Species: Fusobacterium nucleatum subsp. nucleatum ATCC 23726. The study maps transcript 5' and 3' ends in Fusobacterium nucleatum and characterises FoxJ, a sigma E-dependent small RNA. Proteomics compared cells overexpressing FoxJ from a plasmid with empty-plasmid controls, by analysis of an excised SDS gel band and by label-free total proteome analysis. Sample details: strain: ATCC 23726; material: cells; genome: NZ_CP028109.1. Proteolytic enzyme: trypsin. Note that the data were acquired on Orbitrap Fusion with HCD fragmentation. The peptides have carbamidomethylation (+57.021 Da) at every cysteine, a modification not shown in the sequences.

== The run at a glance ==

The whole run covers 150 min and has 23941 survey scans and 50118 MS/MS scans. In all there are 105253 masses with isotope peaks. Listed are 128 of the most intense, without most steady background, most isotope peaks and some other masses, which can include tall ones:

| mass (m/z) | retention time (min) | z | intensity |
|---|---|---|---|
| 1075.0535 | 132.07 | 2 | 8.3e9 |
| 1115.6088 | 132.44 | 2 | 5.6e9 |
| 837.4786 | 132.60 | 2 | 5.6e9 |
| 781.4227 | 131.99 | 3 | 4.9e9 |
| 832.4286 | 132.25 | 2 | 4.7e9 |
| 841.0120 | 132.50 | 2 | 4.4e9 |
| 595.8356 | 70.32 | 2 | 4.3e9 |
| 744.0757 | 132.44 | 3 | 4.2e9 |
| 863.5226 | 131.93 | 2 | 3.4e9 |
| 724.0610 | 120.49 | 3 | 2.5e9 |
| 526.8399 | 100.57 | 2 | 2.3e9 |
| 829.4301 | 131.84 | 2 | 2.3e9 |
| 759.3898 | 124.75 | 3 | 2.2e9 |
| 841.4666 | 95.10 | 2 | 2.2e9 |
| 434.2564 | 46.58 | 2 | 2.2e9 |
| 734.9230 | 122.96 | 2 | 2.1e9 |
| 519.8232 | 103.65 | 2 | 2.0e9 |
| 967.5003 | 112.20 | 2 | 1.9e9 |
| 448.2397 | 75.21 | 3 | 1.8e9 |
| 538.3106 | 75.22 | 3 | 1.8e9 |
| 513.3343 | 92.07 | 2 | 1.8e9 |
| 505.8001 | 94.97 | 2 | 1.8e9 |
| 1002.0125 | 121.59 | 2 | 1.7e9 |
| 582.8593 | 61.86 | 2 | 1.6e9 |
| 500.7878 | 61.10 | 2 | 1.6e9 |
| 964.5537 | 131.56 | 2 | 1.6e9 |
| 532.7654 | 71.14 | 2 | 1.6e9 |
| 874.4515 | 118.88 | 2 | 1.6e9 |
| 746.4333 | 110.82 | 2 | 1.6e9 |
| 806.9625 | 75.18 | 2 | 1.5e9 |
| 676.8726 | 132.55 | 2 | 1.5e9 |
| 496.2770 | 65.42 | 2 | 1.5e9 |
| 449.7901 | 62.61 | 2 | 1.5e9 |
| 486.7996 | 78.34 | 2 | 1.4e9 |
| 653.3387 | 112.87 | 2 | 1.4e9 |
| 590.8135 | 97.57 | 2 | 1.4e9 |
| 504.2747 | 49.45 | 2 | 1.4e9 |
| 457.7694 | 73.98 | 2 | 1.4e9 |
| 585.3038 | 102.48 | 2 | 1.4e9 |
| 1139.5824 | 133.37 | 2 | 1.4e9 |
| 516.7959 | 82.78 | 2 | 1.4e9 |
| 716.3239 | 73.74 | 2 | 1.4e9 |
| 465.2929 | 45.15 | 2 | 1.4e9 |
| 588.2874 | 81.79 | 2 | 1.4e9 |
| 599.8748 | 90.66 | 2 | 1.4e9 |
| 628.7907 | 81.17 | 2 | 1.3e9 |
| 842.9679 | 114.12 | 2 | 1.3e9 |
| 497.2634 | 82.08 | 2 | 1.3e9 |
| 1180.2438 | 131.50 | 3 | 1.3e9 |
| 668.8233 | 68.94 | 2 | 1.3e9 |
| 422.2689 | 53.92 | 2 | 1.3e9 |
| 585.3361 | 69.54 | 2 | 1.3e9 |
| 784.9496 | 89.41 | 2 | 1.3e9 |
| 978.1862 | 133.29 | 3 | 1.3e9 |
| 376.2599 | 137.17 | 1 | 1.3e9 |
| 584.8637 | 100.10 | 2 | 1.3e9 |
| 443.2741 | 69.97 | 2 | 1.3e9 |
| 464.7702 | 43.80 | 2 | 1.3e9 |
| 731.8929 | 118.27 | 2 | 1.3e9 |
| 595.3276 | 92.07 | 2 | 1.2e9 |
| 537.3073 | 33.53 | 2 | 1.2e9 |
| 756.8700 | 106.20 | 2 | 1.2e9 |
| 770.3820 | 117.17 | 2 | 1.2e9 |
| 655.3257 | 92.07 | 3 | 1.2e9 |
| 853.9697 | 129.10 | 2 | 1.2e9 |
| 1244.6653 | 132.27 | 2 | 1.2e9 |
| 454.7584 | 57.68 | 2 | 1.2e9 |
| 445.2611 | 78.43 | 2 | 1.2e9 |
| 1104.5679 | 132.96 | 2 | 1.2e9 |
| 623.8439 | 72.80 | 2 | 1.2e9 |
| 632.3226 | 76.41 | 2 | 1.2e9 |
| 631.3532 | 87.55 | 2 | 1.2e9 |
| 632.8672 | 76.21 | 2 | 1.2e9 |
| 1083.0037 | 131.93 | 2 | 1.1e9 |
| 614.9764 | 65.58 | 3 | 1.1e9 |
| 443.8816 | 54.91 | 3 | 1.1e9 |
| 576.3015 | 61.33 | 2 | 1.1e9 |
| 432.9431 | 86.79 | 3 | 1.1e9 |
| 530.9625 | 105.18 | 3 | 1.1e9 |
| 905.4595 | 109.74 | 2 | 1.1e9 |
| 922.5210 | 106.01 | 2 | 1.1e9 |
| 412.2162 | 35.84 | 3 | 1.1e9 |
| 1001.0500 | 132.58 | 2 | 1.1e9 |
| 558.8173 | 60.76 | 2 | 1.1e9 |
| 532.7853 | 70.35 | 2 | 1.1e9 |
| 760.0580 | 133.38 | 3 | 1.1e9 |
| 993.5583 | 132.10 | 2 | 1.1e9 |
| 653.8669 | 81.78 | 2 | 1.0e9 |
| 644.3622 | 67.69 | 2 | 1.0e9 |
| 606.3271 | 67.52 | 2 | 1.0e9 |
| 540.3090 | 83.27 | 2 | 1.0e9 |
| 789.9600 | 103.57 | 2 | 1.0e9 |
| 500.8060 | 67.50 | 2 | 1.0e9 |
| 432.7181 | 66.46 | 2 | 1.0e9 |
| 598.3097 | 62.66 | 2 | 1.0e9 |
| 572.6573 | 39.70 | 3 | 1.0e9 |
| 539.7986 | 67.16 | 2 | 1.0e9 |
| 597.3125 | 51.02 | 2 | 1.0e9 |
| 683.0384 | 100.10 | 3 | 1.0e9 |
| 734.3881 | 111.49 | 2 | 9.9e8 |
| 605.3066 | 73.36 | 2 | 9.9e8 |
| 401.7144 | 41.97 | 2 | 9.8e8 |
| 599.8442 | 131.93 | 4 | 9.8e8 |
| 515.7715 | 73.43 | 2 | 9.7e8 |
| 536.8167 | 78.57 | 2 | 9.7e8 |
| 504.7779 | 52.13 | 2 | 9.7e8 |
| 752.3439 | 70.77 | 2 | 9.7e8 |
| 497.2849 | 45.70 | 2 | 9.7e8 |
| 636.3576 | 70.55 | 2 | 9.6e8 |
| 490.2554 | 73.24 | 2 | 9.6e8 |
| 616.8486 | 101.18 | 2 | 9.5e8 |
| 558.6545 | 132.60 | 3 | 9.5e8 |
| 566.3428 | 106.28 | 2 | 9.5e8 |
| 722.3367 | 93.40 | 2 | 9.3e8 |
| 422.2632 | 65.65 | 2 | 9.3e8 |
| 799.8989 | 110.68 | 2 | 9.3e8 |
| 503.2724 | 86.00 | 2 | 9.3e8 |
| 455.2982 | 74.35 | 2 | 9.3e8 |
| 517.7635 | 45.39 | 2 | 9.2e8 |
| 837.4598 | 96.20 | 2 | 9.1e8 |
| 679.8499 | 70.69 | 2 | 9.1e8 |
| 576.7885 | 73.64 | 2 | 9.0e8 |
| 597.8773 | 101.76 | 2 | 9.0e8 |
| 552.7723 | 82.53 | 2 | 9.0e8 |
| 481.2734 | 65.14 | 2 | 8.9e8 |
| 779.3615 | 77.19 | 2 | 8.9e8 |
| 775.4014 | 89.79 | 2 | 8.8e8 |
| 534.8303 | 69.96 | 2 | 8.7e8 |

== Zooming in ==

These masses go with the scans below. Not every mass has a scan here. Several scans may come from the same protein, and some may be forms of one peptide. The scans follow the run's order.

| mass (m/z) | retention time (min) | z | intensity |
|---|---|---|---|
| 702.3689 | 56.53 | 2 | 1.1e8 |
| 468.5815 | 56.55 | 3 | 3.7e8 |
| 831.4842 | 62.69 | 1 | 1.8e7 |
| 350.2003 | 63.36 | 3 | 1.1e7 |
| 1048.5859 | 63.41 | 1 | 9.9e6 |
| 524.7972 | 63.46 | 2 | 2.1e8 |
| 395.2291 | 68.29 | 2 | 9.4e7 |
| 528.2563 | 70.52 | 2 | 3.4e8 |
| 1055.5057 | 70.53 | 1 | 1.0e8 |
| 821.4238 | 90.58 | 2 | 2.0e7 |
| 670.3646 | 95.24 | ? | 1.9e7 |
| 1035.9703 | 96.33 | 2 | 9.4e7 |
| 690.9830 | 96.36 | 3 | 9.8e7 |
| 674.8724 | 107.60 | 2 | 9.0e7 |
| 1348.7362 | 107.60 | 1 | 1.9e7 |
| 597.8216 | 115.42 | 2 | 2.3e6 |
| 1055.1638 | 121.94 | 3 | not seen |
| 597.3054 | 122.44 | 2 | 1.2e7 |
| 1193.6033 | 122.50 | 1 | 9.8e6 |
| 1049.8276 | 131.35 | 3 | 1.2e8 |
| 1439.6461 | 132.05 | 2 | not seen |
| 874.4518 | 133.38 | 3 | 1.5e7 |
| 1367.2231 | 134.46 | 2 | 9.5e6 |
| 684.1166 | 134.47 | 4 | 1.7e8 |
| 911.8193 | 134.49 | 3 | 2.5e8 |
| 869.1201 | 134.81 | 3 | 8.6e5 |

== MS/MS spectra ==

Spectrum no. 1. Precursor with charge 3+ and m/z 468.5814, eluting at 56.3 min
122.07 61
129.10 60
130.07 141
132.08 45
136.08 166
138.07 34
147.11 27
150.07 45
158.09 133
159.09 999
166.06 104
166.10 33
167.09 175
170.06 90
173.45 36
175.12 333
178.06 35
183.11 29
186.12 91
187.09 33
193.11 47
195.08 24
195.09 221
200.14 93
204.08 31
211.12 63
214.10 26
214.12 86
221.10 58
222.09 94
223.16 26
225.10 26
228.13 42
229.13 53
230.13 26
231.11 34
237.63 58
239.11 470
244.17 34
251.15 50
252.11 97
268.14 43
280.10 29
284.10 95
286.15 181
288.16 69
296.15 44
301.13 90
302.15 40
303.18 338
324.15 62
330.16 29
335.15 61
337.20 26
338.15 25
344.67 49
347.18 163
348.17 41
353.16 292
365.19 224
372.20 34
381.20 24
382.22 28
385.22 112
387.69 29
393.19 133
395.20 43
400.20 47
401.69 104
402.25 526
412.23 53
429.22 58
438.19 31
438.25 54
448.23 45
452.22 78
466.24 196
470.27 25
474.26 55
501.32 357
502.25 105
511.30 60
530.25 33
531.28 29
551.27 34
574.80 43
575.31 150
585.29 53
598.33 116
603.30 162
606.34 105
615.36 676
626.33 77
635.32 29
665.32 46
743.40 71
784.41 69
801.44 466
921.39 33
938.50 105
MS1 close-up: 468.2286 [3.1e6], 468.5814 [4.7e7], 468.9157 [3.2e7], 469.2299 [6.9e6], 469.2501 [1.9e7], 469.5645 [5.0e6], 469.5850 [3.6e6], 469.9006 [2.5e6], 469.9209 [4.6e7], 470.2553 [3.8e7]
Annotated peaks: 158.09 -> y1-NH3; 159.09 -> Imm-W; 175.12 -> y1; 186.12 -> int(NV-CO); 200.14 -> int(NL-CO); 211.12 -> a2; 214.12 -> int(NV); 221.10 -> b2-H2O; 223.16 -> int(LH-CO); 228.13 -> int(NL); 229.13 -> y2-NH3; 239.11 -> b2; 251.15 -> int(LH); 252.11 -> int(HN); 286.15 -> y3-NH3; 296.15 -> int(HW-CO); 301.13 -> int(WN); 302.15 -> b5^2+; 303.18 -> y3; 324.15 -> int(HW); 335.15 -> b3-H2O; 353.16 -> b3; 365.19 -> int(HNL); 385.22 -> y4-NH3; 395.20 -> b6^2+; 400.20 -> int(WNV); 402.25 -> y4; 438.19 -> int(HWN); 438.25 -> a4; 448.23 -> b4-H2O; 452.22 -> b7^2+; 466.24 -> b4; 501.32 -> y5; 502.25 -> int(HNLH); 551.27 -> int(NLHW); 574.80 -> y10-NH3^2+; 575.31 -> a5; 585.29 -> b5-H2O; 598.33 -> y6-NH3; 603.30 -> b5; 615.36 -> y6; 784.41 -> y7-NH3; 801.44 -> y7; 938.50 -> y8
Best hit: THNLHWNVVGAR (very strong)

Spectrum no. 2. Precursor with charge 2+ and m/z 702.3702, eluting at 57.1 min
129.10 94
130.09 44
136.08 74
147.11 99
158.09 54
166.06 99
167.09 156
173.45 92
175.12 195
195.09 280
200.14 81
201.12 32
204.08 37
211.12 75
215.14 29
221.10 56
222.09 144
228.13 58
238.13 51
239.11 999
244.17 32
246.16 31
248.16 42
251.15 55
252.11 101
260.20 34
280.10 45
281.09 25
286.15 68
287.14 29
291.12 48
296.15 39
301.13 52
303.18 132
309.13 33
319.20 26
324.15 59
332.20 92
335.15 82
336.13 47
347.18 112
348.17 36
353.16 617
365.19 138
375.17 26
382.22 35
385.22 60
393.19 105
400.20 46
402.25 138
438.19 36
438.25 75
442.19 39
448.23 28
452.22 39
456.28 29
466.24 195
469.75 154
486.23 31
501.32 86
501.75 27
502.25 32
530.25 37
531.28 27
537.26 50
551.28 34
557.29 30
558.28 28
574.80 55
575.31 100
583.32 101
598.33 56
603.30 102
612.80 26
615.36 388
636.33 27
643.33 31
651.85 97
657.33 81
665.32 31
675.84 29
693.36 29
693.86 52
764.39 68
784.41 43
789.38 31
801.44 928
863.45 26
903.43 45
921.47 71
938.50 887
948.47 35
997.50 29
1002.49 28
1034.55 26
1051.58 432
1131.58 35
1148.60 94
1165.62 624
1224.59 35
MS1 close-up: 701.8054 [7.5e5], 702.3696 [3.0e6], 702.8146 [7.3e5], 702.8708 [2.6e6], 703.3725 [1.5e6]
Same neutral mass as scan 1, at another charge. The peaks in common include scan 1's b7^2+, y1, y3, y4, y5, y6, y7 and y8.
Annotated peaks: 158.09 -> y1-NH3; 175.12 -> y1; 200.14 -> int(NL-CO); 211.12 -> a2; 221.10 -> b2-H2O; 228.13 -> int(NL); 239.11 -> b2; 246.16 -> y2; 251.15 -> int(LH); 252.11 -> int(HN); 286.15 -> y3-NH3; 296.15 -> int(HW-CO); 301.13 -> int(WN); 303.18 -> y3; 324.15 -> int(HW); 335.15 -> b3-H2O; 336.13 -> b3-NH3; 353.16 -> b3; 365.19 -> int(HNL); 385.22 -> y4-NH3; 400.20 -> int(WNV); 402.25 -> y4; 438.19 -> int(HWN); 438.25 -> a4; 448.23 -> b4-H2O; 452.22 -> b7^2+; 466.24 -> b4; 469.75 -> y8^2+; 501.32 -> y5; 501.75 -> b8^2+; 502.25 -> int(HNLH); 537.26 -> int(HWNV); 551.28 -> int(NLHW); 574.80 -> y10-NH3^2+; 575.31 -> a5; 583.32 -> y10^2+; 598.33 -> y6-NH3; 603.30 -> b5; 615.36 -> y6; 643.33 -> y11-NH3^2+; 651.85 -> y11^2+; 693.36 -> prec-H2O^2+; 693.86 -> prec-NH3^2+; 784.41 -> y7-NH3; 789.38 -> b6; 801.44 -> y7; 903.43 -> b7; 921.47 -> y8-NH3; 938.50 -> y8; 1002.49 -> b8; 1034.55 -> y9-NH3; 1051.58 -> y9; 1148.60 -> y10-NH3; 1165.62 -> y10
Best hit: THNLHWNVVGAR (very strong)

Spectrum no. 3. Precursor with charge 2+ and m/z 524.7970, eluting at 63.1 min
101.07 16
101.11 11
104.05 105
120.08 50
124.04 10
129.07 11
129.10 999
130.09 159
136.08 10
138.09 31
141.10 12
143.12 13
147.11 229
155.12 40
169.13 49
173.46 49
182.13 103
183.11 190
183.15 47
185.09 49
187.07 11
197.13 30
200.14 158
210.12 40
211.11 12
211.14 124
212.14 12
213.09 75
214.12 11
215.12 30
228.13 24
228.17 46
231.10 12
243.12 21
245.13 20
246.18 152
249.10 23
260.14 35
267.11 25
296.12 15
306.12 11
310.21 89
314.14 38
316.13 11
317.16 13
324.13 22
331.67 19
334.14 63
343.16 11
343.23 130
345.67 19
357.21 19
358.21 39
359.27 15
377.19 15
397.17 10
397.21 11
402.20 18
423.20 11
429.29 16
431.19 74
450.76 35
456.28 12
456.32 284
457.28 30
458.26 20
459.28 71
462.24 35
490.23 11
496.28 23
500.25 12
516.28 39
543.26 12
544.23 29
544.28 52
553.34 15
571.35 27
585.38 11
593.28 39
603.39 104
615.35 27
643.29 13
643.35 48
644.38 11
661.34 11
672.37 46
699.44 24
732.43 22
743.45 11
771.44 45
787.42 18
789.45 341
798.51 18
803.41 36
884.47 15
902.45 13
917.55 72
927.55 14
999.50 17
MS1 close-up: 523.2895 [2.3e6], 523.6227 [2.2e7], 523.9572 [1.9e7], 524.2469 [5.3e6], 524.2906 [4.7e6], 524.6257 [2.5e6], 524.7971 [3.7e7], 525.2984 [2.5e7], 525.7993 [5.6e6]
Annotated peaks: 101.11 -> Imm-K; 104.05 -> Imm-M; 120.08 -> Imm-F; 129.10 -> y1-H2O; 130.09 -> y1-NH3; 147.11 -> y1; 228.17 -> y2-H2O; 243.12 -> b2-NH3; 246.18 -> y2; 260.14 -> b2; 310.21 -> int(PLV); 316.13 -> int(GEF-H2O); 317.16 -> b3; 334.14 -> int(GEF); 345.67 -> b6^2+; 358.21 -> int(FPL); 359.27 -> y3; 431.19 -> int(GEFP); 450.76 -> y8-NH3^2+; 456.32 -> y4; 457.28 -> int(FPLV); 459.28 -> y8^2+; 462.24 -> int(KGEF); 516.28 -> prec-NH3^2+; 593.28 -> b5; 603.39 -> y5; 732.43 -> y6; 771.44 -> y7-H2O; 789.45 -> y7; 803.41 -> b7; 884.47 -> b8-H2O; 917.55 -> y8
Best hit: MKGEFPLVK (very strong)

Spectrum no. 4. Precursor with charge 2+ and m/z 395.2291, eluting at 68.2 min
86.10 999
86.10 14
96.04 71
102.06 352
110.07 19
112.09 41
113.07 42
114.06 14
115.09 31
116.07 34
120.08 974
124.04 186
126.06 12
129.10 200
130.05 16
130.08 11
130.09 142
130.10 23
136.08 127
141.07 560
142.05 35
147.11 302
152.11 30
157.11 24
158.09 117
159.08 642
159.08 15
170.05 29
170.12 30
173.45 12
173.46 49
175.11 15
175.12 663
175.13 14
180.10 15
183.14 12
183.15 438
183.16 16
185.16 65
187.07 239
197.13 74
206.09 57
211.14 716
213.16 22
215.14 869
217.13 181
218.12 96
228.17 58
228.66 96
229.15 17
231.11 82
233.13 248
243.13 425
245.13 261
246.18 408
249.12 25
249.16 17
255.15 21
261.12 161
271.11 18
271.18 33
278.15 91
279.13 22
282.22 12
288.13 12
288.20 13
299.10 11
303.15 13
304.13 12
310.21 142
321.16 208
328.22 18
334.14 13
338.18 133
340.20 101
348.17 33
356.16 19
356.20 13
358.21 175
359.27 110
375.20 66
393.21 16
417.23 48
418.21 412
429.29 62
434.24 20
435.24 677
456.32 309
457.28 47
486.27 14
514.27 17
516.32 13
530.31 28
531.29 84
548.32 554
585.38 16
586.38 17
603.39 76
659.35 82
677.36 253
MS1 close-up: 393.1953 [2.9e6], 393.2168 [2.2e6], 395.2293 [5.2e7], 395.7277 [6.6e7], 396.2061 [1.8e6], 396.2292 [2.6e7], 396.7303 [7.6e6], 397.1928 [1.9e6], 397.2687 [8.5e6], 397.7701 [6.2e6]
Against scan 3, the neutral mass is about 259.14 Da lighter. Shared peaks include that scan's y1, y2, y3, y4 and y5. Moved by the same mass: scan 3's b5 to 334.14 (b3 here).
Annotated peaks: 86.10 -> Imm-L/I; 102.06 -> Imm-E; 120.08 -> Imm-F; 129.10 -> y1-H2O; 130.09 -> y1-NH3; 147.11 -> y1; 159.08 -> a2; 187.07 -> b2; 228.17 -> y2-H2O; 228.66 -> y4^2+; 229.15 -> y2-NH3; 246.18 -> y2; 310.21 -> int(PLV); 334.14 -> b3; 358.21 -> int(FPL); 359.27 -> y3; 456.32 -> y4; 457.28 -> int(FPLV); 603.39 -> y5
Best hit: GEFPLVK (very strong)

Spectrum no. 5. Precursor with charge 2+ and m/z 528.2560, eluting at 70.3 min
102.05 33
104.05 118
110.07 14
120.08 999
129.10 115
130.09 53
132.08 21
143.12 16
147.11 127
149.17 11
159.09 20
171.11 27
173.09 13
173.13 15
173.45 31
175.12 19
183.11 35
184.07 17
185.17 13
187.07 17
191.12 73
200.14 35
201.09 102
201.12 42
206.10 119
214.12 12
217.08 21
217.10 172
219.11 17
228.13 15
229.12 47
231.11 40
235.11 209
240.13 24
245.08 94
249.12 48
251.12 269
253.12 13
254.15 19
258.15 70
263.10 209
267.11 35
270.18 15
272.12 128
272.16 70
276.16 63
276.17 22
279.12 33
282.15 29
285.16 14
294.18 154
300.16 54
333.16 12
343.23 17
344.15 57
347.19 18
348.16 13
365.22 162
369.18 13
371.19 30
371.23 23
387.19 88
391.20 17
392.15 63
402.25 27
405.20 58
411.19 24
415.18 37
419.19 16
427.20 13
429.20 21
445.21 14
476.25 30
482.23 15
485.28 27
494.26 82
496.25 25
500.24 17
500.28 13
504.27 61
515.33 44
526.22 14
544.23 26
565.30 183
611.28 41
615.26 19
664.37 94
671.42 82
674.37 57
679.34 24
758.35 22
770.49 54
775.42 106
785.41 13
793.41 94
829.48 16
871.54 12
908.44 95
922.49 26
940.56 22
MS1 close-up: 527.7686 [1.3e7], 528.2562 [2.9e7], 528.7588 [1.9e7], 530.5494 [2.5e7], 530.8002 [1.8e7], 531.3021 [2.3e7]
Annotated peaks: 102.05 -> Imm-E; 120.08 -> Imm-F; 129.10 -> y1-H2O; 130.09 -> y1-NH3; 143.12 -> int(VA-CO); 147.11 -> y1; 171.11 -> int(VA); 173.09 -> int(AE-CO); 191.12 -> int(AF-CO); 201.09 -> int(AE); 201.12 -> int(EV-CO); 217.08 -> int(DE-CO); 219.11 -> int(AF); 229.12 -> int(EV); 235.11 -> a2; 245.08 -> int(DE); 263.10 -> b2; 272.12 -> int(AEA); 276.17 -> y2-H2O; 282.15 -> int(EVA-H2O); 294.18 -> y2; 300.16 -> int(EVA); 344.15 -> int(DEV); 348.16 -> int(EAF); 365.22 -> y3; 371.19 -> int(VAEA); 392.15 -> b3; 415.18 -> int(DEVA); 419.19 -> int(AEAF); 429.20 -> int(EVAE); 476.25 -> y4-H2O; 494.26 -> y4; 565.30 -> y5; 664.37 -> y6; 793.41 -> y7; 908.44 -> y8
Best hit: FDEVAEAFK (very strong)

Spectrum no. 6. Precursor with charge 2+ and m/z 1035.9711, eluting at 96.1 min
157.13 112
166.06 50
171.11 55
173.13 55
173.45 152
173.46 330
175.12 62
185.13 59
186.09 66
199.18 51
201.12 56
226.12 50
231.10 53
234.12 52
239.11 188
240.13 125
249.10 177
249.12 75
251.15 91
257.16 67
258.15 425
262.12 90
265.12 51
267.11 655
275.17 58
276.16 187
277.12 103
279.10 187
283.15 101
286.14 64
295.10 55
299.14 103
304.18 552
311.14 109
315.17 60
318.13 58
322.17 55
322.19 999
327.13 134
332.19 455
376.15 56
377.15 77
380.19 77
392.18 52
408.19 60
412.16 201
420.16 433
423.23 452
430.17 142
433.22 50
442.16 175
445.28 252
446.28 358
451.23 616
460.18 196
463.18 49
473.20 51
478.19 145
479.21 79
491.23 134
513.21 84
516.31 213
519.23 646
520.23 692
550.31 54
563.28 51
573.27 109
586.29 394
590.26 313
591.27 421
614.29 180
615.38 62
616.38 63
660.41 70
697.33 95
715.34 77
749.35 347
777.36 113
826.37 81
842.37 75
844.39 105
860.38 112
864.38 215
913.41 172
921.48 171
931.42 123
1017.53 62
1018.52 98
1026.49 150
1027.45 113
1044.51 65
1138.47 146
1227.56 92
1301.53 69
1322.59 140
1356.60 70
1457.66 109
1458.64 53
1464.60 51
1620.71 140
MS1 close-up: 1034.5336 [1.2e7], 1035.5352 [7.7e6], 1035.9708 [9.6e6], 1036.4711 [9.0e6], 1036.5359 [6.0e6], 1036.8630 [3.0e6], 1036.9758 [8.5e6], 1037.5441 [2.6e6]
Annotated peaks: 157.13 -> a2; 185.13 -> b2; 258.15 -> y2-H2O; 276.16 -> y2; 304.18 -> b3-H2O; 318.13 -> int(TES); 322.19 -> b3; 380.19 -> int(IHE); 392.18 -> int(LYD); 412.16 -> int(HEY-H2O); 423.23 -> y3; 430.17 -> int(HEY); 433.22 -> b4-H2O; 442.16 -> int(YDY); 451.23 -> b4; 479.21 -> int(SLYD); 586.29 -> y4; 614.29 -> b5; 697.33 -> b6-H2O; 715.34 -> b6; 749.35 -> y5; 826.37 -> b7-H2O; 844.39 -> b7; 864.38 -> y6; 913.41 -> b8-H2O; 931.42 -> b8; 1026.49 -> b9-H2O; 1044.51 -> b9; 1227.56 -> y9; 1322.59 -> b11; 1356.60 -> y10; 1457.66 -> y11; 1620.71 -> y12
Best hit: AIHEYTESLYDYYFEK (very strong)

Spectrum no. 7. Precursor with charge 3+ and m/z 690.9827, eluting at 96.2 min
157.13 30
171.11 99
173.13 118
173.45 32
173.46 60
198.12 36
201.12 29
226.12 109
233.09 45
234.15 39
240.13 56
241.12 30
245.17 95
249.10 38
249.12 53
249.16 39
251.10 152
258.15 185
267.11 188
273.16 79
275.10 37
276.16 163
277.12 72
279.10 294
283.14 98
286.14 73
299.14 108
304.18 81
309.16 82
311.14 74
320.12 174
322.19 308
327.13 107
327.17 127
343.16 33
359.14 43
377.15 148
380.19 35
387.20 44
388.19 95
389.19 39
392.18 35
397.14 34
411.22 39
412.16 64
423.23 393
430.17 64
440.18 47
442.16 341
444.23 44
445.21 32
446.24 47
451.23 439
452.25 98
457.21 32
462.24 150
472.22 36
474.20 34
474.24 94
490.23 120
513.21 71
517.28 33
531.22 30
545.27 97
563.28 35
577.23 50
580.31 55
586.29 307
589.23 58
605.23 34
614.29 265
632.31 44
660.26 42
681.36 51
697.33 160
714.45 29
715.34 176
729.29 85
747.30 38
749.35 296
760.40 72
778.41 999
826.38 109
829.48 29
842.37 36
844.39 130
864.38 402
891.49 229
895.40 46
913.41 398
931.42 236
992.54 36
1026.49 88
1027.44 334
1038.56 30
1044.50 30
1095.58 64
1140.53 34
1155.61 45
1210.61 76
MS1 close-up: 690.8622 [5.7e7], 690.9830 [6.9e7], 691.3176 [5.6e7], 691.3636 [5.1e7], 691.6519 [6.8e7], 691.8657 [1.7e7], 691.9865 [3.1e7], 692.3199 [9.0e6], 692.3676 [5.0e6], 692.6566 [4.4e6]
The same neutral mass as scan 6, at another charge and at about the same time. Recurring here: that scan's b7, b8, b9, y2, y3, y4, y5 and y6.
Annotated peaks: 157.13 -> a2; 173.13 -> int(SL-CO); 201.12 -> int(SL); 226.12 -> b4^2+; 249.10 -> int(HE-H2O); 249.12 -> int(FE-CO); 251.10 -> int(YD-CO); 258.15 -> y2-H2O; 267.11 -> int(HE); 276.16 -> y2; 277.12 -> int(FE); 279.10 -> int(YD); 283.14 -> int(YF-CO); 299.14 -> int(YY-CO); 304.18 -> b3-H2O; 311.14 -> int(YF); 322.19 -> b3; 327.13 -> int(YY); 380.19 -> int(IHE); 392.18 -> int(LYD); 412.16 -> int(HEY-H2O); 423.23 -> y3; 430.17 -> int(HEY); 440.18 -> int(YFE); 442.16 -> int(YDY); 451.23 -> b4; 457.21 -> b8-H2O^2+; 474.20 -> int(YYF); 531.22 -> int(HEYT); 586.29 -> y4; 589.23 -> int(DYYF); 605.23 -> int(YDYY); 614.29 -> b5; 697.33 -> b6-H2O; 715.34 -> b6; 749.35 -> y5; 826.38 -> b7-H2O; 844.39 -> b7; 864.38 -> y6; 913.41 -> b8-H2O; 931.42 -> b8; 1026.49 -> b9-H2O; 1027.44 -> y7; 1044.50 -> b9; 1140.53 -> y8
Best hit: AIHEYTESLYDYYFEK (very strong)
Probably mixed in: GIDGFIPTQFASK (2+), giving 171.11 -> b2; 234.15 -> y2; 286.14 -> b3; 343.16 -> b4; 452.25 -> y4; 490.23 -> b5; 580.31 -> y5; 681.36 -> y6; 778.41 -> y7; 891.49 -> y8; 1038.56 -> y9; 1095.58 -> y10; 1210.61 -> y11

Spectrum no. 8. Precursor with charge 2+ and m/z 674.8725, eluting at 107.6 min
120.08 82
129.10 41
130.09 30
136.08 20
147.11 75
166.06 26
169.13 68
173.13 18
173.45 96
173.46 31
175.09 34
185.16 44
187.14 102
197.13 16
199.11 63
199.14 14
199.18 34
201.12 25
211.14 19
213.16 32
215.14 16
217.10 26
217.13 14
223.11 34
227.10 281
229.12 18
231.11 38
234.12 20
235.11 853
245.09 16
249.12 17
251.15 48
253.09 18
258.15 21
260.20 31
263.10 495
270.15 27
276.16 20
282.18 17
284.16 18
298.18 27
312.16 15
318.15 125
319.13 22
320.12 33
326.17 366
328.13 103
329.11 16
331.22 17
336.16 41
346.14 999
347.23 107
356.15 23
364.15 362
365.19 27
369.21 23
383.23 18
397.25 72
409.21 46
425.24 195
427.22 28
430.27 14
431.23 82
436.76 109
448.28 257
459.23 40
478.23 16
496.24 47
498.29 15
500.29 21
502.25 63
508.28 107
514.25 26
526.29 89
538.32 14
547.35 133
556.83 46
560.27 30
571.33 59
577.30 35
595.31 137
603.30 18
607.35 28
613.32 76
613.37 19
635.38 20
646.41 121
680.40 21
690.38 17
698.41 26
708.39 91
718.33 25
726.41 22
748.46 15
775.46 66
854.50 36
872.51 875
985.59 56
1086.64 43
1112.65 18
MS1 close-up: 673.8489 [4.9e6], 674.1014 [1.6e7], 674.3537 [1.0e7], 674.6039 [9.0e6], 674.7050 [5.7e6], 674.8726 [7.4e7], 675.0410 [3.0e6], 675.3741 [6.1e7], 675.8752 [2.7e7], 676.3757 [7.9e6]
Annotated peaks: 120.08 -> Imm-F; 129.10 -> y1-H2O; 130.09 -> y1-NH3; 147.11 -> y1; 173.13 -> int(VT-CO); 187.14 -> int(TI-CO); 197.13 -> int(TI-H2O); 199.11 -> int(PE-CO); 199.14 -> int(VV); 201.12 -> int(VT); 211.14 -> int(IP); 215.14 -> int(TI); 227.10 -> int(PE); 229.12 -> int(EV); 231.11 -> int(FT-H2O); 235.11 -> a2; 245.09 -> b2-H2O; 249.12 -> int(FT); 260.20 -> y2; 263.10 -> b2; 326.17 -> int(PEV); 336.16 -> a3; 346.14 -> b3-H2O; 347.23 -> y3; 364.15 -> b3; 425.24 -> int(PEVV); 430.27 -> y4-H2O; 436.76 -> y8^2+; 448.28 -> y4; 459.23 -> b4-H2O; 526.29 -> int(PEVVT); 547.35 -> y5; 613.32 -> int(PEVVTS); 646.41 -> y6; 775.46 -> y7; 854.50 -> y8-H2O; 872.51 -> y8; 985.59 -> y9; 1086.64 -> y10
Best hit: DFTIPEVVTSIK (very strong)

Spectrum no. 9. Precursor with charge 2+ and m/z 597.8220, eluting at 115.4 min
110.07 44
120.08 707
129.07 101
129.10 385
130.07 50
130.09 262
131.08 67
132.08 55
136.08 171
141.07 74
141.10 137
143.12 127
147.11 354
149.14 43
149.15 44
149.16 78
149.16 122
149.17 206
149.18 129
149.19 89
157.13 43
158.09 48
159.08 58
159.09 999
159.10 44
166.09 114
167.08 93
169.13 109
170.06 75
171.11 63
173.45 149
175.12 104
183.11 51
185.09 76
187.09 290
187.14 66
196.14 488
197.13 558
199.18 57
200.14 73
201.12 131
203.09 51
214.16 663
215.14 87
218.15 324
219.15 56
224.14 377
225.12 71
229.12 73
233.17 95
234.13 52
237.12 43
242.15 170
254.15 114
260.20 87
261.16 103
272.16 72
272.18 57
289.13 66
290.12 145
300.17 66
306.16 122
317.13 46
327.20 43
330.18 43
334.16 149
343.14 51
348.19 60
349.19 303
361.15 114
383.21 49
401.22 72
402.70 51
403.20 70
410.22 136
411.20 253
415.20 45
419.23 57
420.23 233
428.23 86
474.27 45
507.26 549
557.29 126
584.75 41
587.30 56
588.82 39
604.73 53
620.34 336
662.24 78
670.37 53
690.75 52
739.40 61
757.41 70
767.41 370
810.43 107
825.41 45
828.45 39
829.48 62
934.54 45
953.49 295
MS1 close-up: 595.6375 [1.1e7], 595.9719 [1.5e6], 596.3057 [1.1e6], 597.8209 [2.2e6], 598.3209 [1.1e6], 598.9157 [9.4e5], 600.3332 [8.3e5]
Annotated peaks: 120.08 -> Imm-F; 129.10 -> y1-H2O; 130.09 -> y1-NH3; 131.08 -> int(SA-CO); 141.07 -> int(SA-H2O); 147.11 -> y1; 159.08 -> int(SA); 159.09 -> Imm-W; 200.14 -> y2-H2O; 201.12 -> y2-NH3; 203.09 -> int(AM); 214.16 -> a2; 218.15 -> y2; 224.14 -> b2-H2O; 225.12 -> b2-NH3; 233.17 -> int(FI-CO); 242.15 -> b2; 254.15 -> int(ISA-H2O); 261.16 -> int(FI); 272.16 -> int(ISA); 272.18 -> int(LW-CO); 290.12 -> int(SAM); 300.17 -> int(LW); 306.16 -> int(WF-CO); 330.18 -> int(FIS-H2O); 334.16 -> int(WF); 348.19 -> int(FIS); 349.19 -> y3; 361.15 -> int(SAMA); 403.20 -> y4-NH3; 410.22 -> b3-H2O; 411.20 -> b3-NH3; 419.23 -> int(FISA); 420.23 -> y4; 428.23 -> b3; 507.26 -> y5; 557.29 -> b4-H2O; 588.82 -> prec-H2O^2+; 620.34 -> y6; 670.37 -> b5-H2O; 757.41 -> b6-H2O; 767.41 -> y7; 953.49 -> y8
Best hit: QLWFISAMAK (very strong)

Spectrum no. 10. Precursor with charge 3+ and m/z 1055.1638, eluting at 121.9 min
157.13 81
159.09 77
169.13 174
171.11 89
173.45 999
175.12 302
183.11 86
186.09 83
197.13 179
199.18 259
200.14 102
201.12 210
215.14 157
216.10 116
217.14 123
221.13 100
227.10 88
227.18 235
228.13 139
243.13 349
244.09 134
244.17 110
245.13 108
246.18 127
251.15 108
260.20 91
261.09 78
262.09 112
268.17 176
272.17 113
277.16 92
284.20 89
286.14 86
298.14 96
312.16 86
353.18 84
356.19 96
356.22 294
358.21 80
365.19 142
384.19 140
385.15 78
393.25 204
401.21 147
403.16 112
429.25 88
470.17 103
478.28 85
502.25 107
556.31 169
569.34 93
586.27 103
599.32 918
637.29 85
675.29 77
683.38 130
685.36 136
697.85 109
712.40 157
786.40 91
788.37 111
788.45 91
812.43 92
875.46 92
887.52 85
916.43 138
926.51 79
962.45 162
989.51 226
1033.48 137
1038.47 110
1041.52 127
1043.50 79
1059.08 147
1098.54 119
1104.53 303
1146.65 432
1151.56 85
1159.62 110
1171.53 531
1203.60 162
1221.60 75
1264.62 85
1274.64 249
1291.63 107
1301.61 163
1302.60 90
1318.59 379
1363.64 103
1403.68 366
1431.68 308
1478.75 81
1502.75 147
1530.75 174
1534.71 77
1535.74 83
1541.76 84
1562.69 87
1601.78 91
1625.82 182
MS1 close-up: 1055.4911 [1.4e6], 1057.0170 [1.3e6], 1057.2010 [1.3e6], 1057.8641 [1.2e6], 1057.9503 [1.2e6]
Annotated peaks: 197.13 -> y3^2+; 246.18 -> y2; 284.20 -> int(LVA); 393.25 -> y3; 556.31 -> y4; 569.34 -> b5; 586.27 -> b10^2+; 683.38 -> b6; 685.36 -> y5; 812.43 -> b7; 926.51 -> y7; 1041.52 -> y8; 1171.53 -> b10; 1301.61 -> y10; 1318.59 -> b11; 1403.68 -> a12; 1431.68 -> b12; 1502.75 -> a13; 1530.75 -> b13; 1562.69 -> y12; 1601.78 -> b14
Best hit: IREVANEEDDFLVANM(ox)MEDQIEYFVK (strong) / IREVANEEDDFLVANMM(ox)EDQIEYFVK (very weak)
The peaks do not settle the modification site.

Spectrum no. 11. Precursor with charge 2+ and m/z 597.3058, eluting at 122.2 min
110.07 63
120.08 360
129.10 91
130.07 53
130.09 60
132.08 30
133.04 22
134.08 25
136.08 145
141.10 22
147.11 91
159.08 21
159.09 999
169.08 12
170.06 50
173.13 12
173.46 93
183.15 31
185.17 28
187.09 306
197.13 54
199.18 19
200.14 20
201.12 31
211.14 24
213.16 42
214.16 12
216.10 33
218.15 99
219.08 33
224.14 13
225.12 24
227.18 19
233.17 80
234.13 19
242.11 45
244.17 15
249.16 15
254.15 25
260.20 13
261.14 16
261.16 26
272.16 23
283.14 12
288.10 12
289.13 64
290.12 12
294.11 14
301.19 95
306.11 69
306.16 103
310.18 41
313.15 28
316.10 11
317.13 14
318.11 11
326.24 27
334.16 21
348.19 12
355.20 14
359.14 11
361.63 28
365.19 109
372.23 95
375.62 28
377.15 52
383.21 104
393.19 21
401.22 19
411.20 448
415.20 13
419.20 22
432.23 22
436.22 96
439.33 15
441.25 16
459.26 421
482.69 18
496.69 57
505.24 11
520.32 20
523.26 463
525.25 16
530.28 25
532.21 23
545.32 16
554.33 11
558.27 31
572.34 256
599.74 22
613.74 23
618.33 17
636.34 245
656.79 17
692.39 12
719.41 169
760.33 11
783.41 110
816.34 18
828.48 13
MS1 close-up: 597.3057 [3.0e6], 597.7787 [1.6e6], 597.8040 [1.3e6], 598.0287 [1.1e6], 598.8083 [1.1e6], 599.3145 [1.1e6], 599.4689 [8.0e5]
Annotated peaks: 120.08 -> Imm-F; 129.10 -> y1-H2O; 130.09 -> y1-NH3; 147.11 -> y1; 159.08 -> int(SA); 159.09 -> Imm-W; 197.13 -> a2; 200.14 -> y2-H2O; 201.12 -> y2-NH3; 218.15 -> y2; 219.08 -> int(AM(ox)); 225.12 -> b2; 233.17 -> int(FI-CO); 254.15 -> int(ISA-H2O); 261.16 -> int(FI); 272.16 -> int(ISA); 288.10 -> int(SAM(ox)-H2O); 290.12 -> int(AM(ox)A); 301.19 -> y3-CH4SO; 306.11 -> int(SAM(ox)); 306.16 -> int(WF-CO); 334.16 -> int(WF); 348.19 -> int(FIS); 365.19 -> y3; 372.23 -> y4-CH4SO; 377.15 -> int(SAM(ox)A); 383.21 -> a3; 393.19 -> b3-H2O; 411.20 -> b3; 419.20 -> y4-NH3; 436.22 -> y4; 459.26 -> y5-CH4SO; 505.24 -> y5-H2O; 523.26 -> y5; 530.28 -> a4; 558.27 -> b4; 572.34 -> y6-CH4SO; 618.33 -> y6-H2O; 636.34 -> y6; 719.41 -> y7-CH4SO; 783.41 -> y7
Best hit: (pyro)-QLWFISAM(ox)AK (very strong)

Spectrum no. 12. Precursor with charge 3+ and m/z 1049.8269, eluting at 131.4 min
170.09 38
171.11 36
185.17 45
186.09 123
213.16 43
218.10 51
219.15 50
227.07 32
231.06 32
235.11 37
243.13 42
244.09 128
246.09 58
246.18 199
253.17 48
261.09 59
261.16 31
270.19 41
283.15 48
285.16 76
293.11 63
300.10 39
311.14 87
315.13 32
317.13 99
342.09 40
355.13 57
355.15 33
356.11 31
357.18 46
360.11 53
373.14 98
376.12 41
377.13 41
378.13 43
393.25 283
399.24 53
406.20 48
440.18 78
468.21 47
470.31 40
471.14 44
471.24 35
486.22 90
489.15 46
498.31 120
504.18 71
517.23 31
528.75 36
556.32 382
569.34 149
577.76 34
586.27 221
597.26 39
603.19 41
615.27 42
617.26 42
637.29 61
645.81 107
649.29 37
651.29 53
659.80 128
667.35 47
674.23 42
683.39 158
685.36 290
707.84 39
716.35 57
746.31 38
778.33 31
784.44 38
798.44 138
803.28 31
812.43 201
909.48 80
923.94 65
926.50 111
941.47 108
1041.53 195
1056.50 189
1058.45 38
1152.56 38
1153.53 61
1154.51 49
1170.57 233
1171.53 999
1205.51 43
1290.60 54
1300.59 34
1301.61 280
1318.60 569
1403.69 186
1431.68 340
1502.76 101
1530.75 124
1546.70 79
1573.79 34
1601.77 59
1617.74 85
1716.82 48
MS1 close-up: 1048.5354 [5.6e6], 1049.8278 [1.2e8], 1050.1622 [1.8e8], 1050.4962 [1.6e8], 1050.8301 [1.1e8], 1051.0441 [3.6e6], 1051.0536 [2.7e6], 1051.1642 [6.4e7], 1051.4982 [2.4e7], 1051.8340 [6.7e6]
Against scan 10, the neutral mass is about 16.01 Da lighter. Shared peaks include scan 10's b13, y2, y3, y4, y5, y7, y8 and y10. Moved by the same mass: scan 10's y12 to 1546.70.
Annotated peaks: 171.11 -> int(VA); 185.17 -> int(LV-CO); 186.09 -> int(AN); 213.16 -> int(LV); 218.10 -> int(NM-CO); 231.06 -> int(DD); 243.13 -> int(IE); 244.09 -> int(NE); 246.09 -> int(NM); 246.18 -> y2; 253.17 -> b2-NH3; 261.09 -> int(ME); 261.16 -> int(FL); 270.19 -> b2; 283.15 -> int(YF-CO); 285.16 -> int(VAN); 293.11 -> int(EY); 311.14 -> int(YF); 315.13 -> int(ANE); 317.13 -> int(ANM); 342.09 -> int(EDD-H2O); 355.13 -> int(NEE-H2O); 357.18 -> int(DQI); 360.11 -> int(EDD); 373.14 -> int(NEE); 376.12 -> int(MED); 377.13 -> int(NMM); 378.13 -> int(DDF); 393.25 -> y3; 399.24 -> b3; 406.20 -> int(IEY); 440.18 -> int(EYF); 470.31 -> a4; 471.24 -> b8^2+; 486.22 -> int(EDQI); 489.15 -> int(EEDD); 498.31 -> b4; 504.18 -> int(MEDQ); 528.75 -> b9^2+; 556.32 -> y4; 569.34 -> b5; 577.76 -> b10-NH3^2+; 586.27 -> b10^2+; 651.29 -> b11-NH3^2+; 659.80 -> b11^2+; 667.35 -> y5-H2O; 683.39 -> b6; 685.36 -> y5; 707.84 -> b12-NH3^2+; 716.35 -> b12^2+; 784.44 -> a7; 798.44 -> y6; 812.43 -> b7; 909.48 -> y7-NH3; 923.94 -> b16^2+; 926.50 -> y7; 941.47 -> b8; 1041.53 -> y8; 1056.50 -> b9; 1152.56 -> y9-H2O; 1154.51 -> b10-NH3; 1170.57 -> y9; 1171.53 -> b10; 1290.60 -> a11; 1300.59 -> b11-H2O; 1301.61 -> y10; 1318.60 -> b11; 1403.69 -> a12; 1431.68 -> b12; 1502.76 -> a13; 1530.75 -> b13; 1546.70 -> y12; 1617.74 -> y13; 1716.82 -> y14
Best hit: IREVANEEDDFLVANMMEDQIEYFVK (very strong)

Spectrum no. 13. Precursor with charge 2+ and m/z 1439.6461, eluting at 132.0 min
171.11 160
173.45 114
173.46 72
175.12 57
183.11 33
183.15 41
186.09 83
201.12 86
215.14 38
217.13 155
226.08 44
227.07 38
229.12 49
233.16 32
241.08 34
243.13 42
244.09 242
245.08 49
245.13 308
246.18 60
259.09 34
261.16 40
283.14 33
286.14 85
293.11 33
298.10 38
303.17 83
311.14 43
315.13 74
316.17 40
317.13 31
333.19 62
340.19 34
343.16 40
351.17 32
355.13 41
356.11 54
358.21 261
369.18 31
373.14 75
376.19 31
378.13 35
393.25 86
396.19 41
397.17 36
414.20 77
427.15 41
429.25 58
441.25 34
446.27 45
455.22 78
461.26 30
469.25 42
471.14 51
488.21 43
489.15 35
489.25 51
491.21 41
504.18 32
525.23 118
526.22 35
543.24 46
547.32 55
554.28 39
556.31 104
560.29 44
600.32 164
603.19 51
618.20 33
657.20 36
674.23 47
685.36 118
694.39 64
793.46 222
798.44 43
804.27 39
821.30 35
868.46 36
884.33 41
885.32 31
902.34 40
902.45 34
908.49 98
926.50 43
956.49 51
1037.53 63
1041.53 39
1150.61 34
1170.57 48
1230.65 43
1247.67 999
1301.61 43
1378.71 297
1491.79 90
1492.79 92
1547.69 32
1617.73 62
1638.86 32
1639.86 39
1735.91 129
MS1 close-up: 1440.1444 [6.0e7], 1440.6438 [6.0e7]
Against scan 12, this peptide measures about 269.18 Da lighter. Shared peaks include that scan's y4, y5, y6, y7, y8, y9, y10 and y13. Shifted by that mass: that scan's b4 to 229.12 (b2 here), b6 to 414.20 (b4 here), b7 to 543.24 (b5 here), b10 to 902.34 (b8 here).
Annotated peaks: 201.12 -> a2; 229.12 -> b2; 246.18 -> y2; 393.25 -> y3; 396.19 -> b4-H2O; 397.17 -> b4-NH3; 414.20 -> b4; 525.23 -> b5-H2O; 526.22 -> b5-NH3; 543.24 -> b5; 556.31 -> y4; 685.36 -> y5; 798.44 -> y6; 884.33 -> b8-H2O; 902.34 -> b8; 908.49 -> y7-H2O; 926.50 -> y7; 1041.53 -> y8; 1170.57 -> y9; 1301.61 -> y10; 1617.73 -> y13
Best hit: EVANEEDDFLVANMMEDQIEYFVK (very strong)

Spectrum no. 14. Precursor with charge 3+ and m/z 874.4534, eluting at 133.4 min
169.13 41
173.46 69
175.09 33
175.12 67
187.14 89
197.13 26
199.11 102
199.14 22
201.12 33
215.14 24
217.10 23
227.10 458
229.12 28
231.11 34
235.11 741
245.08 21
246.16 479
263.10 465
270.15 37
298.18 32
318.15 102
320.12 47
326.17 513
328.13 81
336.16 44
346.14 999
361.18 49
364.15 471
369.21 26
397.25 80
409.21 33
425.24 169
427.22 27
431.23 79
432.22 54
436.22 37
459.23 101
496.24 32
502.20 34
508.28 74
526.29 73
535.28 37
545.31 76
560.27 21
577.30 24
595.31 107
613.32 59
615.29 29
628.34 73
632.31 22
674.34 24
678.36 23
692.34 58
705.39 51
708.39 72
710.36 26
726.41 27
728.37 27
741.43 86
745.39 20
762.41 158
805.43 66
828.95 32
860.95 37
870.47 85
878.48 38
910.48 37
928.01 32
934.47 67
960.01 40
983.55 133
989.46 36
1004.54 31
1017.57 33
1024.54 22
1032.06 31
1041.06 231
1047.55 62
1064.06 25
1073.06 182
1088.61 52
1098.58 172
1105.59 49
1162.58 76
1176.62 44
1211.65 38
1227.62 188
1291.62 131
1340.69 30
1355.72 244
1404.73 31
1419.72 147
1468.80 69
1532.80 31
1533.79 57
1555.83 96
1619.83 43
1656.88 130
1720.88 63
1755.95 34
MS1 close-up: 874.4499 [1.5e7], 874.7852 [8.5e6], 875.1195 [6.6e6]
Relative to scan 8, this peptide measures about 1272.61 Da heavier. Recurring here: that scan's b2 and b3. Shifted by that mass, divided by the ion's charge: that scan's y1 to 1419.72 (y12 here), y2 to 1532.80 (y13 here), y3 to 1619.83 (y14 here), y4 to 1720.88 (y15 here), y8^2+ to 1073.06 (y19^2+ here).
Annotated peaks: 175.12 -> y1; 187.14 -> int(TI-CO); 197.13 -> int(TI-H2O); 199.11 -> int(PE-CO); 199.14 -> int(VV); 201.12 -> int(VT); 215.14 -> int(TI); 227.10 -> int(PE); 229.12 -> int(EV); 235.11 -> a2; 245.08 -> int(ED); 246.16 -> y2; 263.10 -> b2; 326.17 -> int(PEV); 336.16 -> a3; 346.14 -> b3-H2O; 361.18 -> y3; 364.15 -> b3; 425.24 -> int(PEVV); 432.22 -> y4; 459.23 -> b4-H2O; 526.29 -> int(PEVVT); 545.31 -> y5; 613.32 -> int(PEVVTS); 628.34 -> y6-CH4SO; 674.34 -> y6-H2O; 678.36 -> y12-CH4SO^2+; 692.34 -> y6; 710.36 -> y12^2+; 741.43 -> y7-CH4SO; 805.43 -> y7; 828.95 -> y15-CH4SO^2+; 860.95 -> y15^2+; 870.47 -> y8-CH4SO; 878.48 -> y16-CH4SO^2+; 910.48 -> y16^2+; 928.01 -> y17-CH4SO^2+; 934.47 -> y8; 960.01 -> y17^2+; 983.55 -> y9-CH4SO; 1024.54 -> y18^2+; 1041.06 -> y19-CH4SO^2+; 1047.55 -> y9; 1064.06 -> y19-H2O^2+; 1073.06 -> y19^2+; 1098.58 -> y10-CH4SO; 1162.58 -> y10; 1227.62 -> y11-CH4SO; 1291.62 -> y11; 1355.72 -> y12-CH4SO; 1419.72 -> y12; 1468.80 -> y13-CH4SO; 1532.80 -> y13; 1533.79 -> y13 iso1; 1555.83 -> y14-CH4SO; 1619.83 -> y14; 1656.88 -> y15-CH4SO; 1720.88 -> y15; 1755.95 -> y16-CH4SO
Best hit: DFTIPEVVTSIKEDIELM(ox)LADAR (very strong)

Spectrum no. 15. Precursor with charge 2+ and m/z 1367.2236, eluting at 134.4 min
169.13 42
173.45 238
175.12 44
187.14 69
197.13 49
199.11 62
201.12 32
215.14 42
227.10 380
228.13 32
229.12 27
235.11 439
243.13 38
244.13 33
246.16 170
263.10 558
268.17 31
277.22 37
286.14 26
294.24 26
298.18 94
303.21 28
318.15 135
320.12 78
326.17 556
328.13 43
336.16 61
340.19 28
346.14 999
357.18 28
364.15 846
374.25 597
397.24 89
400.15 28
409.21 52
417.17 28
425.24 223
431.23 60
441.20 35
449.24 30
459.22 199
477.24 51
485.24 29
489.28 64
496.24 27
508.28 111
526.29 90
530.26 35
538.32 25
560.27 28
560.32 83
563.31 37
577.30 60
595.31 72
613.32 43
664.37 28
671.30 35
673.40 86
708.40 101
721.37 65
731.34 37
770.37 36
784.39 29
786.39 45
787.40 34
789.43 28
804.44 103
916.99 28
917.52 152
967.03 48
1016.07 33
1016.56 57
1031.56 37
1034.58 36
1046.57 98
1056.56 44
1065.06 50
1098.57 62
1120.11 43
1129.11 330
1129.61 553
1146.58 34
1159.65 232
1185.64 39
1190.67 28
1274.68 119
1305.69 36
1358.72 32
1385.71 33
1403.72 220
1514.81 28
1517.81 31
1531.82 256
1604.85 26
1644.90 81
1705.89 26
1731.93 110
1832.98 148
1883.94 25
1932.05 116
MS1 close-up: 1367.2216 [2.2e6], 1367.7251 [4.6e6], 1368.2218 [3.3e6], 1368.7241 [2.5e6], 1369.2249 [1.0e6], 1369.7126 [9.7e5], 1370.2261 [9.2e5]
Relative to scan 8, this peptide measures about 1384.70 Da heavier. Recurring here: scan 8's b2 and b3. Moved by the same mass: scan 8's y1 to 1531.82 (y13 here), y2 to 1644.90 (y14 here), y3 to 1731.93 (y15 here), y4 to 1832.98 (y16 here), y5 to 1932.05 (y17 here).
Annotated peaks: 187.14 -> int(TI-CO); 197.13 -> int(TI-H2O); 199.11 -> int(PE-CO); 201.12 -> int(VT); 215.14 -> int(TI); 227.10 -> int(PE); 229.12 -> int(EV); 235.11 -> a2; 243.13 -> int(IE); 263.10 -> b2; 303.21 -> y2; 326.17 -> int(PEV); 336.16 -> a3; 340.19 -> int(IPE); 346.14 -> b3-H2O; 364.15 -> b3; 374.25 -> y3; 425.24 -> int(PEVV); 449.24 -> a4; 459.22 -> b4-H2O; 477.24 -> b4; 489.28 -> y4; 526.29 -> int(PEVVT); 560.32 -> y5; 613.32 -> int(PEVVTS); 673.40 -> y6; 784.39 -> b7-H2O; 804.44 -> y7; 916.99 -> y16^2+; 917.52 -> y8; 1016.07 -> y18^2+; 1016.56 -> y18^2+ iso1; 1046.57 -> y9; 1120.11 -> y20-H2O^2+; 1129.11 -> y20^2+; 1129.61 -> y20^2+ iso1; 1159.65 -> y10; 1185.64 -> y21^2+; 1274.68 -> y11; 1358.72 -> prec-NH3^2+; 1385.71 -> y12-H2O; 1403.72 -> y12; 1531.82 -> y13; 1644.90 -> y14; 1731.93 -> y15; 1832.98 -> y16; 1932.05 -> y17
Best hit: DFTIPEVVTSIKEDIELMLADARK (very strong)
Probably mixed in: SNTNIFAQLIDDVNGVTLVSASTIDK (2+), giving 417.17 -> b4; 530.26 -> b5; 563.31 -> y5; 721.37 -> y7; 1034.58 -> y10; 1190.67 -> y12

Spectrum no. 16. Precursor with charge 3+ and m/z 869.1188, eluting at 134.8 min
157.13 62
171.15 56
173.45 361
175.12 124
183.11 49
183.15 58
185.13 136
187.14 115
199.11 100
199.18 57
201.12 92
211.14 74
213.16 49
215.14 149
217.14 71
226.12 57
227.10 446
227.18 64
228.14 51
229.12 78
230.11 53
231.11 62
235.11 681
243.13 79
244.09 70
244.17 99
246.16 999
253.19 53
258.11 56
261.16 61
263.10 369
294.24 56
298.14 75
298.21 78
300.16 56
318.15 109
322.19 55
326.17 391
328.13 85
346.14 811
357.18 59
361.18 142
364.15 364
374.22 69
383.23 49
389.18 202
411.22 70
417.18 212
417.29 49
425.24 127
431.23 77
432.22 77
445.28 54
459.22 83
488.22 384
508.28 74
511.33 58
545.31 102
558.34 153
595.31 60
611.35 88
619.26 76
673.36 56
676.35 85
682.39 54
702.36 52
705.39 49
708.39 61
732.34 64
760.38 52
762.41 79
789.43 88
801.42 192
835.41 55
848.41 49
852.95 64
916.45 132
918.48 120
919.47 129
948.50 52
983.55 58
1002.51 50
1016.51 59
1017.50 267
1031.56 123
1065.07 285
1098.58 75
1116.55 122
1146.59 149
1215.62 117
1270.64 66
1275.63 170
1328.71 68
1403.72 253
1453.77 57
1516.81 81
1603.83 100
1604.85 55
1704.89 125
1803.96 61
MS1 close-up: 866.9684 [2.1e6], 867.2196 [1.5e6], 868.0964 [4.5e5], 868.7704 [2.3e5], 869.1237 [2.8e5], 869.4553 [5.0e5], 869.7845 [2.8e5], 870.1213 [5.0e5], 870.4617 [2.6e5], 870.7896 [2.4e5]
Relative to scan 14, this peptide measures about 16.00 Da lighter. The peaks in common include scan 14's b2, b3, y1, y2, y3, y4 and y5. Shifted by that mass: scan 14's y6 to 676.35, y7 to 789.43, y8 to 918.48, y9 to 1031.56, y10 to 1146.59.
Annotated peaks: 157.13 -> int(LA-CO); 175.12 -> y1; 183.11 -> int(VT-H2O); 183.15 -> int(IP-CO); 185.13 -> int(LA); 187.14 -> int(TI-CO); 199.11 -> int(PE-CO); 201.12 -> int(VT); 211.14 -> int(IP); 215.14 -> int(TI); 227.10 -> int(PE); 229.12 -> int(EV); 235.11 -> a2; 243.13 -> int(IE); 246.16 -> y2; 258.11 -> int(ADA); 263.10 -> b2; 300.16 -> int(LAD); 326.17 -> int(PEV); 346.14 -> b3-H2O; 361.18 -> y3; 364.15 -> b3; 425.24 -> int(PEVV); 432.22 -> y4; 459.22 -> b4-H2O; 545.31 -> y5; 676.35 -> y6; 702.36 -> y12^2+; 789.43 -> y7; 852.95 -> y15^2+; 918.48 -> y8; 1002.51 -> b9; 1031.56 -> y9; 1065.07 -> y19^2+; 1146.59 -> y10; 1275.63 -> y11; 1403.72 -> y12; 1516.81 -> y13; 1603.83 -> y14; 1704.89 -> y15; 1803.96 -> y16
Best hit: DFTIPEVVTSIKEDIELMLADAR (very strong)

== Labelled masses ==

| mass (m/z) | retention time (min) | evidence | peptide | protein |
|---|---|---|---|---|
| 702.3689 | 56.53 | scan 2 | THNLHWNVVGAR | Ferritin-like protein (D5RCM1) |
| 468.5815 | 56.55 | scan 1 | THNLHWNVVGAR | Ferritin-like protein (D5RCM1) |
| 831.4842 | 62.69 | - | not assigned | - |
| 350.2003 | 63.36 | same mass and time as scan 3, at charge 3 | MKGEFPLVK | Ferritin-like protein (D5RCM1) |
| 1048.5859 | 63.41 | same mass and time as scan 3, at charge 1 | MKGEFPLVK | Ferritin-like protein (D5RCM1) |
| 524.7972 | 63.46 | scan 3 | MKGEFPLVK | Ferritin-like protein (D5RCM1) |
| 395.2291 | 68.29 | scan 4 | GEFPLVK | Ferritin-like protein (D5RCM1) |
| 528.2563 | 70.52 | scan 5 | FDEVAEAFK | Ferritin-like protein (D5RCM1) |
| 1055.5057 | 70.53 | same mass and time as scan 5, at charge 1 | FDEVAEAFK | Ferritin-like protein (D5RCM1) |
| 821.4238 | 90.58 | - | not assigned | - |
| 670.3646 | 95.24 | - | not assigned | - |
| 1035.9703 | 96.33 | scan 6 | AIHEYTESLYDYYFEK | Ferritin-like protein (D5RCM1) |
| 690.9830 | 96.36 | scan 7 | AIHEYTESLYDYYFEK | Ferritin-like protein (D5RCM1) |
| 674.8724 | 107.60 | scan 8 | DFTIPEVVTSIK | Ferritin-like protein (D5RCM1) |
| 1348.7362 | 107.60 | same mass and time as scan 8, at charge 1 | DFTIPEVVTSIK | Ferritin-like protein (D5RCM1) |
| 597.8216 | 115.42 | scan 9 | QLWFISAMAK | Ferritin-like protein (D5RCM1) |
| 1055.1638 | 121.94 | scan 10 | IREVANEEDDFLVANM(ox)MEDQIEYFVK (site uncertain) | Ferritin-like protein (D5RCM1) |
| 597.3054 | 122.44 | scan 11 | (pyro)-QLWFISAM(ox)AK | Ferritin-like protein (D5RCM1) |
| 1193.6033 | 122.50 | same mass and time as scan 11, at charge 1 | (pyro)-QLWFISAM(ox)AK | Ferritin-like protein (D5RCM1) |
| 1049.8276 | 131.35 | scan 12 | IREVANEEDDFLVANMMEDQIEYFVK | Ferritin-like protein (D5RCM1) |
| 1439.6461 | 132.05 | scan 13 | EVANEEDDFLVANMMEDQIEYFVK | Ferritin-like protein (D5RCM1) |
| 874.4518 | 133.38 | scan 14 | DFTIPEVVTSIKEDIELM(ox)LADAR | Ferritin-like protein (D5RCM1) |
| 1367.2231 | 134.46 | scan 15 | DFTIPEVVTSIKEDIELMLADARK | Ferritin-like protein (D5RCM1) |
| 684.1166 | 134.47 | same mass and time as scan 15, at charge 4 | DFTIPEVVTSIKEDIELMLADARK | Ferritin-like protein (D5RCM1) |
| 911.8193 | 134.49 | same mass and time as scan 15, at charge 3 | DFTIPEVVTSIKEDIELMLADARK | Ferritin-like protein (D5RCM1) |
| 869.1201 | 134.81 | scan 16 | DFTIPEVVTSIKEDIELMLADAR | Ferritin-like protein (D5RCM1) |

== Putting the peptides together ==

- Scans 1, 2, 3, 4, 5, 6, 7, 8, 9, 10, 11, 12, 13, 14, 15 and 16: 11 peptides of Ferritin-like protein (HMPREF0397_0956, D5RCM1). These scans cover residues 21-32, 35-68 and 85-144 of its 144 residues.